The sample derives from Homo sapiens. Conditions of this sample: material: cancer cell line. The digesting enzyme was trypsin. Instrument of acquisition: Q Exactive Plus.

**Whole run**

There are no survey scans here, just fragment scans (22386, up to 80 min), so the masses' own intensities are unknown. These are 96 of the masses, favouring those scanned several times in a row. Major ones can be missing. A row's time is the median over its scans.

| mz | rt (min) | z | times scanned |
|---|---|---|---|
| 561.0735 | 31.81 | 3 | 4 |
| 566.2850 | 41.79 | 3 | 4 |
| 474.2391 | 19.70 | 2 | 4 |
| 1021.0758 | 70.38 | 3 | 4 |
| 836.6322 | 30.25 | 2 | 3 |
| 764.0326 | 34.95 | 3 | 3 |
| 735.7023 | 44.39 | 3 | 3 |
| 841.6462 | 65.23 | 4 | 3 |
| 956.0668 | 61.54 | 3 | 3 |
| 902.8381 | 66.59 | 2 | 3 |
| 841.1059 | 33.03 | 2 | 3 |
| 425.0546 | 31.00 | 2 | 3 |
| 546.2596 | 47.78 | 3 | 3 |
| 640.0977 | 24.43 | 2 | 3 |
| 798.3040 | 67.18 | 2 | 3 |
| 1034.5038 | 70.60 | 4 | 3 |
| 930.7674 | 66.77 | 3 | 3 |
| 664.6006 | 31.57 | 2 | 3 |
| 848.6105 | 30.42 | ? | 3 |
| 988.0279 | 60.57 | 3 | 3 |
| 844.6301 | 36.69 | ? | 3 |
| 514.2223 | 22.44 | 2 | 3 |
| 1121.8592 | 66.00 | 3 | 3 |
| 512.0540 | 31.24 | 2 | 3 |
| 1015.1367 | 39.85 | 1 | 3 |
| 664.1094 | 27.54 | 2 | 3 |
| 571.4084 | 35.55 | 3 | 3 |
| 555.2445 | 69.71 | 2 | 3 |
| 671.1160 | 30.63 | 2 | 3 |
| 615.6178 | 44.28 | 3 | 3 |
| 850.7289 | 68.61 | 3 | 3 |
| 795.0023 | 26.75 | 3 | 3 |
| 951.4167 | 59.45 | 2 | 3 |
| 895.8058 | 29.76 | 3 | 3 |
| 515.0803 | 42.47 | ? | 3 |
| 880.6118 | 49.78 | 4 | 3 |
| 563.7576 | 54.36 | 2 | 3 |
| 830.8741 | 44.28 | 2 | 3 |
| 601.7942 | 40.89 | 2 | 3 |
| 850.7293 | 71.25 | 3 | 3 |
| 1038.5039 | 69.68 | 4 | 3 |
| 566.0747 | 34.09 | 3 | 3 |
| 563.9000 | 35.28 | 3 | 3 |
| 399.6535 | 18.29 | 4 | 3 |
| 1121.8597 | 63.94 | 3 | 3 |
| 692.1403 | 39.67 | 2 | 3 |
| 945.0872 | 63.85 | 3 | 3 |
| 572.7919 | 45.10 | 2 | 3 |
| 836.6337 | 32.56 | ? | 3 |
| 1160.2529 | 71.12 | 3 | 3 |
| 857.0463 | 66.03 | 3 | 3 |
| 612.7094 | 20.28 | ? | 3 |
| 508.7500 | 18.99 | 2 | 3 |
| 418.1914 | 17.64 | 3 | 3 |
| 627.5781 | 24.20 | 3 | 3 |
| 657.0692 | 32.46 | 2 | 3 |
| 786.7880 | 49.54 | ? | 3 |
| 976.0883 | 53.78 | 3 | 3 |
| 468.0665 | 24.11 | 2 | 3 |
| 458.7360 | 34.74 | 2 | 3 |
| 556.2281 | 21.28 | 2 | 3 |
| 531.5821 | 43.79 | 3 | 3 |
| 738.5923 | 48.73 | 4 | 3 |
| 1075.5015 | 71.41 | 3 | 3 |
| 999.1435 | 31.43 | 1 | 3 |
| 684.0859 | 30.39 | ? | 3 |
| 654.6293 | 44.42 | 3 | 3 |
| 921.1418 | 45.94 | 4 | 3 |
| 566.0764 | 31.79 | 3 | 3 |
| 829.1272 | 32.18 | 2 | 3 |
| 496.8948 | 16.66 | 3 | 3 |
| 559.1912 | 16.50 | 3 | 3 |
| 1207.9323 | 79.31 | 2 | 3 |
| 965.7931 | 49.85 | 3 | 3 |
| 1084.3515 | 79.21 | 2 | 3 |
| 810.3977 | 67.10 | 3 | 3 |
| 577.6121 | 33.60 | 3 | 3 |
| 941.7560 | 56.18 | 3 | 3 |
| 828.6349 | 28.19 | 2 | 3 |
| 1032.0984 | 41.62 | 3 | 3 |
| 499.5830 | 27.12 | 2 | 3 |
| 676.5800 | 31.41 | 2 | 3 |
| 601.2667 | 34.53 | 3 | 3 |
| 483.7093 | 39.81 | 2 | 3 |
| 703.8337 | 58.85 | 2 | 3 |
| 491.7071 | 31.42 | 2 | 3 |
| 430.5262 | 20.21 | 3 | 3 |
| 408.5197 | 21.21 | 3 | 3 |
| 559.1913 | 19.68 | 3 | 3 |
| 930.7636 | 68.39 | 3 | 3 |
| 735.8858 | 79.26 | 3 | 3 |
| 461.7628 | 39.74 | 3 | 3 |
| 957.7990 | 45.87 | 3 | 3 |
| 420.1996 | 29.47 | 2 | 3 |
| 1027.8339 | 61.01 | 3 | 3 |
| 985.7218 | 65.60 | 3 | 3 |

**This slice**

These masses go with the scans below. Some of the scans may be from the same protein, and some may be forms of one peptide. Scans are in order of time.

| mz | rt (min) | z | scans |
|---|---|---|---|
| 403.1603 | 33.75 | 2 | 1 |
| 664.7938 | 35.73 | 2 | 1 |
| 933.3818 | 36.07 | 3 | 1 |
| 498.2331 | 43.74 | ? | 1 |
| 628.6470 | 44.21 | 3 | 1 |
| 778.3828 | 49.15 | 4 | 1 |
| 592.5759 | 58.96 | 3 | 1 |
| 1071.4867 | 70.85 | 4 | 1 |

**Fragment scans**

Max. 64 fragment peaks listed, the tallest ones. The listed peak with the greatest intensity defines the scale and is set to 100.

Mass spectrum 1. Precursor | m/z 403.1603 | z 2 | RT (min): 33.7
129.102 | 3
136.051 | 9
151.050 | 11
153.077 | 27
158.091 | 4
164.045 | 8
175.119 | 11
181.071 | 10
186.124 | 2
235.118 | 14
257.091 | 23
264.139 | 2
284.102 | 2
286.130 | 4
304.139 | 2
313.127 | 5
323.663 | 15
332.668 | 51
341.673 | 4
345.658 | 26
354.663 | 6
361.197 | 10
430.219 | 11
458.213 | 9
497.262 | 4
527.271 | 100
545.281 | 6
First choice: unassigned

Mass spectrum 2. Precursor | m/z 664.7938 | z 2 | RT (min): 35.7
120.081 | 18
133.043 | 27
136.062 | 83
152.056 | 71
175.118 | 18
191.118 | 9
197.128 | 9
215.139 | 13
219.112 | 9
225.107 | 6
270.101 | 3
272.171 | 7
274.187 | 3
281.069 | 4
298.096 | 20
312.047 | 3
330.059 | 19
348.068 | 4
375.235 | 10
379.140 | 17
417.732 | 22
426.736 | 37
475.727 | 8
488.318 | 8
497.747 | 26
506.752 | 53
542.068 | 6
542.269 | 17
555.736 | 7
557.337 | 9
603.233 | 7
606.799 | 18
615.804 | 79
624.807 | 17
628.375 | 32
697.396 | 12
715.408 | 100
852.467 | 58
First choice: FAC[Carbamidomethyl]HSAS[Phospho]LTVR 98%
Source protein: Non-POU domain-containing octamer-binding protein (NONO, Q15233)
Interpreted peaks:
120.081 | 18 = imm F
133.043 | 27 = imm C(cam)
136.062 | 83 = ?
152.056 | 71 = ?
175.118 | 18 = y1
191.118 | 9 = a2
197.128 | 9 = int LT-H2O
215.139 | 13 = int LT
219.112 | 9 = b2
225.107 | 6 = ?
270.101 | 3 = int C[Carbamidomethyl]H-CO
272.171 | 7 = ?
274.187 | 3 = y2
281.069 | 4 = ?
298.096 | 20 = int C[Carbamidomethyl]H
312.047 | 3 = ?
330.059 | 19 = ?
348.068 | 4 = ?
375.235 | 10 = y3
379.140 | 17 = b3
417.732 | 22 = ?
426.736 | 37 = y8-H3PO4++
475.727 | 8 = y8++
488.318 | 8 = y4
497.747 | 26 = ?
506.752 | 53 = y9-H3PO4++
542.068 | 6 = ?
542.269 | 17 = y10-H3PO4++
555.736 | 7 = y9++
557.337 | 9 = y5-H3PO4
603.233 | 7 = b5
606.799 | 18 = ?
615.804 | 79 = p-H3PO4++
624.807 | 17 = ?
628.375 | 32 = y6-H3PO4
697.396 | 12 = ?
715.408 | 100 = y7-H3PO4
852.467 | 58 = y8-H3PO4

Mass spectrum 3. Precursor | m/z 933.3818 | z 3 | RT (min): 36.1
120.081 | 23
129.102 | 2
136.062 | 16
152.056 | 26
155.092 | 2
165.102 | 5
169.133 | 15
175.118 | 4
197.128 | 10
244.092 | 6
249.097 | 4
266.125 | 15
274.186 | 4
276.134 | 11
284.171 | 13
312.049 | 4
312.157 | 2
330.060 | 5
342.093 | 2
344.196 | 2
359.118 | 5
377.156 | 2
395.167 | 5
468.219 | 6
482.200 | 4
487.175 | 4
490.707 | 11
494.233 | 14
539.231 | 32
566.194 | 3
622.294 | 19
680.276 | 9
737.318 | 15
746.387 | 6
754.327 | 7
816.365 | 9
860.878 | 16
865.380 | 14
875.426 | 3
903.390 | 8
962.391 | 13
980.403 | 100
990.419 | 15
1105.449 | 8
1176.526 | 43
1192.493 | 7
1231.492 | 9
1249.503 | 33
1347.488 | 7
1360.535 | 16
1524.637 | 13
First choice: HQEVQDQDPVFQGSDSSGYQS[Phospho]DHK 99%
Source protein: DNA-directed RNA polymerase I subunit RPA43 (POLR1F, Q3B726)
Interpreted peaks:
120.081 | 23 = imm F
129.102 | 2 = y1-H2O
136.062 | 16 = ?
152.056 | 26 = ?
155.092 | 2 = ?
165.102 | 5 = ?
169.133 | 15 = int PV-CO
175.118 | 4 = ?
197.128 | 10 = int PV
244.092 | 6 = int QD
249.097 | 4 = b2-NH3
266.125 | 15 = b2
274.186 | 4 = ?
276.134 | 11 = int FQ
284.171 | 13 = y2
312.049 | 4 = ?
312.157 | 2 = int DPV
330.060 | 5 = ?
342.093 | 2 = ?
344.196 | 2 = int PVF
359.118 | 5 = int DQD
377.156 | 2 = b3-H2O
395.167 | 5 = b3
468.219 | 6 = y4-H3PO4
482.200 | 4 = b8-NH3++
487.175 | 4 = int QDQD
490.707 | 11 = b8++
494.233 | 14 = b4
539.231 | 32 = b9++
566.194 | 3 = y4
622.294 | 19 = b5
680.276 | 9 = ?
737.318 | 15 = b6
746.387 | 6 = ?
754.327 | 7 = ?
816.365 | 9 = y7-H3PO4
860.878 | 16 = y16-H3PO4++
865.380 | 14 = b7
875.426 | 3 = ?
903.390 | 8 = y8-H3PO4
962.391 | 13 = b8-H2O
980.403 | 100 = b8
990.419 | 15 = y9-H3PO4
1105.449 | 8 = y10-H3PO4
1176.526 | 43 = b10
1192.493 | 7 = y11-H3PO4
1231.492 | 9 = ?
1249.503 | 33 = y12-H3PO4
1347.488 | 7 = y12
1360.535 | 16 = ?
1524.637 | 13 = y14-H3PO4

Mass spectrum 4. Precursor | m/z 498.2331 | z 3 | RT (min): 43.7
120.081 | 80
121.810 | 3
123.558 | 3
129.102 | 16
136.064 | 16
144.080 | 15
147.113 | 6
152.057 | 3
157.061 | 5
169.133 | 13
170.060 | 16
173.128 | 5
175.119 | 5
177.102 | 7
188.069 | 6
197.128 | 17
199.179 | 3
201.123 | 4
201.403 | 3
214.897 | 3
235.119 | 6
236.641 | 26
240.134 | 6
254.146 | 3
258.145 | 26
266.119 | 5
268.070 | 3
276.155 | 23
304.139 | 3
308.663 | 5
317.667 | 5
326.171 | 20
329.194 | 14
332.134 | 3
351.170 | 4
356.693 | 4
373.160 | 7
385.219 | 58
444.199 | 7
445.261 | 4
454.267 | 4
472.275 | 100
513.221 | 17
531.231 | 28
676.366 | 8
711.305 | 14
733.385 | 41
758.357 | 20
First choice: SS[Phospho]PHASLGGFPVEK 55%; or SSPHAS[Phospho]LGGFPVEK 25%; or S[Phospho]SPHASLGGFPVEK 10%
Source protein: Homeobox protein Hox-D13 (HOXD13, P35453)
Interpreted peaks (top candidate):
120.081 | 80 = imm F
121.810 | 3 = ?
123.558 | 3 = ?
129.102 | 16 = y1-H2O
136.064 | 16 = ?
144.080 | 15 = ?
147.113 | 6 = y1
152.057 | 3 = ?
157.061 | 5 = b2-H3PO4
169.133 | 13 = int PV-CO
170.060 | 16 = ?
173.128 | 5 = int SL-CO
175.119 | 5 = ?
177.102 | 7 = ?
188.069 | 6 = ?
197.128 | 17 = int PV
199.179 | 3 = ?
201.123 | 4 = int SL
201.403 | 3 = ?
214.897 | 3 = ?
235.119 | 6 = int PH
236.641 | 26 = y4++
240.134 | 6 = ?
254.146 | 3 = ?
258.145 | 26 = y2-H2O
266.119 | 5 = ?
268.070 | 3 = ?
276.155 | 23 = y2
304.139 | 3 = ?
308.663 | 5 = ?
317.667 | 5 = ?
326.171 | 20 = int PVE
329.194 | 14 = ?
332.134 | 3 = ?
351.170 | 4 = ?
356.693 | 4 = ?
373.160 | 7 = ?
385.219 | 58 = ?
444.199 | 7 = ?
445.261 | 4 = ?
454.267 | 4 = y4-H2O
472.275 | 100 = y4
513.221 | 17 = ?
531.231 | 28 = ?
676.366 | 8 = y6
711.305 | 14 = ?
733.385 | 41 = y7
758.357 | 20 = ?

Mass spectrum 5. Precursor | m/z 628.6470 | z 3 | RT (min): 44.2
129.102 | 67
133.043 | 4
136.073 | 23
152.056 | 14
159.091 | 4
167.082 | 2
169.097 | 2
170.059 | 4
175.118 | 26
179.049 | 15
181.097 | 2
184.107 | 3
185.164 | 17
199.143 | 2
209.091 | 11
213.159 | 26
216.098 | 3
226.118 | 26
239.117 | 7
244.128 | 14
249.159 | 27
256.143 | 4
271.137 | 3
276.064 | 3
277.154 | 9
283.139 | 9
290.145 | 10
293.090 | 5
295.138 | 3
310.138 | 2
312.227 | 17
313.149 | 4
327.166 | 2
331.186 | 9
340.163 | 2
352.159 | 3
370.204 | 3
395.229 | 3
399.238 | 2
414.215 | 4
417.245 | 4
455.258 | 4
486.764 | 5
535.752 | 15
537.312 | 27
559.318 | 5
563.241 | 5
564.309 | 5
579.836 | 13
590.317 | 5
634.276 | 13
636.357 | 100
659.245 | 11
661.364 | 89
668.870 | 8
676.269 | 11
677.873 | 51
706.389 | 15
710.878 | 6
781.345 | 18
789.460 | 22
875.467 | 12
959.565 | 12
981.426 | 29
First choice: DKSTT[Phospho]PGGTGIKPFLER 85%; or DKS[Phospho]TTPGGTGIKPFLER 10%
Source protein: Anillin (ANLN, Q9NQW6)
Interpreted peaks (top candidate):
129.102 | 67 = ?
133.043 | 4 = ?
136.073 | 23 = ?
152.056 | 14 = ?
159.091 | 4 = ?
167.082 | 2 = ?
169.097 | 2 = ?
170.059 | 4 = ?
175.118 | 26 = y1
179.049 | 15 = ?
181.097 | 2 = ?
184.107 | 3 = ?
185.164 | 17 = ?
199.143 | 2 = ?
209.091 | 11 = ?
213.159 | 26 = ?
216.098 | 3 = int GGT
226.118 | 26 = b2-H2O
239.117 | 7 = ?
244.128 | 14 = b2
249.159 | 27 = ?
256.143 | 4 = ?
271.137 | 3 = ?
276.064 | 3 = ?
277.154 | 9 = ?
283.139 | 9 = ?
290.145 | 10 = ?
293.090 | 5 = ?
295.138 | 3 = ?
310.138 | 2 = ?
312.227 | 17 = ?
313.149 | 4 = b3-H2O
327.166 | 2 = ?
331.186 | 9 = y5++
340.163 | 2 = ?
352.159 | 3 = ?
370.204 | 3 = ?
395.229 | 3 = y6++
399.238 | 2 = y3-H2O
414.215 | 4 = ?
417.245 | 4 = y3
455.258 | 4 = ?
486.764 | 5 = ?
535.752 | 15 = ?
537.312 | 27 = ?
559.318 | 5 = y10++
563.241 | 5 = ?
564.309 | 5 = y4
579.836 | 13 = ?
590.317 | 5 = ?
634.276 | 13 = ?
636.357 | 100 = y12++
659.245 | 11 = ?
661.364 | 89 = y5
668.870 | 8 = ?
676.269 | 11 = ?
677.873 | 51 = y13-H3PO4++
706.389 | 15 = ?
710.878 | 6 = ?
781.345 | 18 = ?
789.460 | 22 = y6
875.467 | 12 = ?
959.565 | 12 = y8
981.426 | 29 = ?

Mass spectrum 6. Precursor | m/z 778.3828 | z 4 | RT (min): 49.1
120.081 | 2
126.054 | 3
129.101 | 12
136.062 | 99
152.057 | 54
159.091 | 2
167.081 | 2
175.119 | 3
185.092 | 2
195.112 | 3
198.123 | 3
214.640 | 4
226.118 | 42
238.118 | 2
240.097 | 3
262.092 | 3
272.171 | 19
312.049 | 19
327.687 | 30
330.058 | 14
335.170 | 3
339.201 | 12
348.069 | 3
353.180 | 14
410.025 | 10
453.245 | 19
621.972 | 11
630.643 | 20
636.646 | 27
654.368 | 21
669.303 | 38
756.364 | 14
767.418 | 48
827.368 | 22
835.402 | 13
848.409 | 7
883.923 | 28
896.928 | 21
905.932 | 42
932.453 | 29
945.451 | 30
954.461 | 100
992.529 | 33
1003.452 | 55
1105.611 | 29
First choice: KWPQGAVPQLPPSAPATS[Phospho]EMTTTPERPR 25%; or KWPQGAVPQLPPSAPATSEMTTT[Phospho]PERPR 25%; or KWPQGAVPQLPPSAPAT[Phospho]SEMTTTPERPR 15%; or KWPQGAVPQLPPSAPATSEMT[Phospho]TTPERPR 10%; or something else 25%
Source protein: Multifunctional protein CAD (CAD, P27708), if the peptide is right
Interpreted peaks (top candidate):
120.081 | 2 = ?
126.054 | 3 = ?
129.101 | 12 = ?
136.062 | 99 = ?
152.057 | 54 = ?
159.091 | 2 = imm W
167.081 | 2 = int PS-H2O
175.119 | 3 = y1
185.092 | 2 = int PS
195.112 | 3 = int PP
198.123 | 3 = int PQ-CO
214.640 | 4 = y3++
226.118 | 42 = int PQ
238.118 | 2 = ?
240.097 | 3 = ?
262.092 | 3 = ?
272.171 | 19 = y2
312.049 | 19 = ?
327.687 | 30 = y5++
330.058 | 14 = ?
335.170 | 3 = ?
339.201 | 12 = int PQL
348.069 | 3 = ?
353.180 | 14 = int PPSA
410.025 | 10 = ?
453.245 | 19 = int PQGAV
621.972 | 11 = ?
630.643 | 20 = ?
636.646 | 27 = ?
654.368 | 21 = y5
669.303 | 38 = y18+++
756.364 | 14 = ?
767.418 | 48 = b7
827.368 | 22 = y14++
835.402 | 13 = ?
848.409 | 7 = ?
883.923 | 28 = ?
896.928 | 21 = ?
905.932 | 42 = y17-H3PO4++
932.453 | 29 = ?
945.451 | 30 = ?
954.461 | 100 = y18-H3PO4++
992.529 | 33 = b9
1003.452 | 55 = y18++
1105.611 | 29 = b10

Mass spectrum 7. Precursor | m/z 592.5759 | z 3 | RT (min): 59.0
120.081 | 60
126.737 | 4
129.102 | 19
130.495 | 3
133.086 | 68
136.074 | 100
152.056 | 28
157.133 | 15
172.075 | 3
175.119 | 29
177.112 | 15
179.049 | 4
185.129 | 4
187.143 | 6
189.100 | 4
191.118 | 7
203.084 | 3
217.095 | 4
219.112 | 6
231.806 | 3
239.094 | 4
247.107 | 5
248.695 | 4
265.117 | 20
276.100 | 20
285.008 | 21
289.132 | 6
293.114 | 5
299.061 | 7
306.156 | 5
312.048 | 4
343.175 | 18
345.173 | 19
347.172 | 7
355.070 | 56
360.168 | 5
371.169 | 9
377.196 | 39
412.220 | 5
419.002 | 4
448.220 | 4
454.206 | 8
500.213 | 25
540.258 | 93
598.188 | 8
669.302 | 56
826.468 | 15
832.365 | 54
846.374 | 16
First choice: FAQPGS[Phospho]FEYEYAMR 99%
Source protein: Non-POU domain-containing octamer-binding protein (NONO, Q15233)
Interpreted peaks:
120.081 | 60 = imm F
126.737 | 4 = ?
129.102 | 19 = ?
130.495 | 3 = ?
133.086 | 68 = ?
136.074 | 100 = imm Y
152.056 | 28 = ?
157.133 | 15 = ?
172.075 | 3 = ?
175.119 | 29 = y1
177.112 | 15 = ?
179.049 | 4 = ?
185.129 | 4 = ?
187.143 | 6 = ?
189.100 | 4 = y3++
191.118 | 7 = a2
203.084 | 3 = int AM
217.095 | 4 = ?
219.112 | 6 = b2
231.806 | 3 = ?
239.094 | 4 = ?
247.107 | 5 = ?
248.695 | 4 = ?
265.117 | 20 = int EY-CO
276.100 | 20 = ?
285.008 | 21 = ?
289.132 | 6 = y2-NH3
293.114 | 5 = int EY
299.061 | 7 = ?
306.156 | 5 = y2
312.048 | 4 = ?
343.175 | 18 = ?
345.173 | 19 = ?
347.172 | 7 = b3
355.070 | 56 = ?
360.168 | 5 = y3-NH3
371.169 | 9 = ?
377.196 | 39 = y3
412.220 | 5 = ?
419.002 | 4 = ?
448.220 | 4 = ?
454.206 | 8 = ?
500.213 | 25 = ?
540.258 | 93 = y4
598.188 | 8 = int PGS[Phospho]FE
669.302 | 56 = y5
826.468 | 15 = ?
832.365 | 54 = y6
846.374 | 16 = b8-H3PO4

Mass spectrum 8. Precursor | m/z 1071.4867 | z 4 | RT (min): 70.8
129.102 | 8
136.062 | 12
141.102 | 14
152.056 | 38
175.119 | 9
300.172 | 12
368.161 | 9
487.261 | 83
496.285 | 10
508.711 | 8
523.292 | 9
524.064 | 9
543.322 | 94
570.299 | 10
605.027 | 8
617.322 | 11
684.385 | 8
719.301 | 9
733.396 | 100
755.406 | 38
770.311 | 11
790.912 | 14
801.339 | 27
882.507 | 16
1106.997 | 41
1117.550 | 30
First choice: LWTLSANDMEDDS[Phospho]MDLIDSDELLDPEDLKKPDPASLR 15%; or LWTLSANDMEDDSMDLIDS[Phospho]DELLDPEDLKKPDPASLR 15%; or LWTLS[Phospho]ANDMEDDSMDLIDSDELLDPEDLKKPDPASLR 15%; or LWT[Phospho]LSANDMEDDSMDLIDSDELLDPEDLKKPDPASLR 15%; or something else 40%
Source protein: Anamorsin (CIAPIN1, Q6FI81), if the peptide is right
Interpreted peaks (top candidate):
129.102 | 8 = ?
136.062 | 12 = ?
141.102 | 14 = ?
152.056 | 38 = ?
175.119 | 9 = y1
300.172 | 12 = b2
368.161 | 9 = ?
487.261 | 83 = ?
496.285 | 10 = b4-H2O
508.711 | 8 = ?
523.292 | 9 = ?
524.064 | 9 = ?
543.322 | 94 = y5
570.299 | 10 = ?
605.027 | 8 = ?
617.322 | 11 = ?
684.385 | 8 = ?
719.301 | 9 = ?
733.396 | 100 = y13++
755.406 | 38 = y7
770.311 | 11 = ?
790.912 | 14 = y14++
801.339 | 27 = ?
882.507 | 16 = ?
1106.997 | 41 = ?
1117.550 | 30 = ?

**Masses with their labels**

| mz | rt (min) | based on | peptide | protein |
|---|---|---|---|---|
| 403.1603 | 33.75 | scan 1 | no label | - |
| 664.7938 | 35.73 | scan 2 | FAC[Carbamidomethyl]HSAS[Phospho]LTVR | NONO |
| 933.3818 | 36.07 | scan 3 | HQEVQDQDPVFQGSDSSGYQS[Phospho]DHK | POLR1F |
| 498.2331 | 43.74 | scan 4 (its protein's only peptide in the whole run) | SS[Phospho]PHASLGGFPVEK (site uncertain) | HOXD13 (rests on one peptide) |
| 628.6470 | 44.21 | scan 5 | DKSTT[Phospho]PGGTGIKPFLER (site uncertain) | ANLN |
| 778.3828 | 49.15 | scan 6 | KWPQGAVPQLPPSAPATS[Phospho]EMTTTPERPR (only a guess) | CAD, if the peptide is right |
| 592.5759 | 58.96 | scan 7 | FAQPGS[Phospho]FEYEYAMR | NONO |
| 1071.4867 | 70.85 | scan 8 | LWTLSANDMEDDS[Phospho]MDLIDSDELLDPEDLKKPDPASLR (only a guess) | CIAPIN1, if the peptide is right |

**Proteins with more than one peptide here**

- Scans 2 and 7: 2 peptides of Non-POU domain-containing octamer-binding protein (NONO, Q15233). These scans cover residues 143-153 and 257-270 of its 471 residues.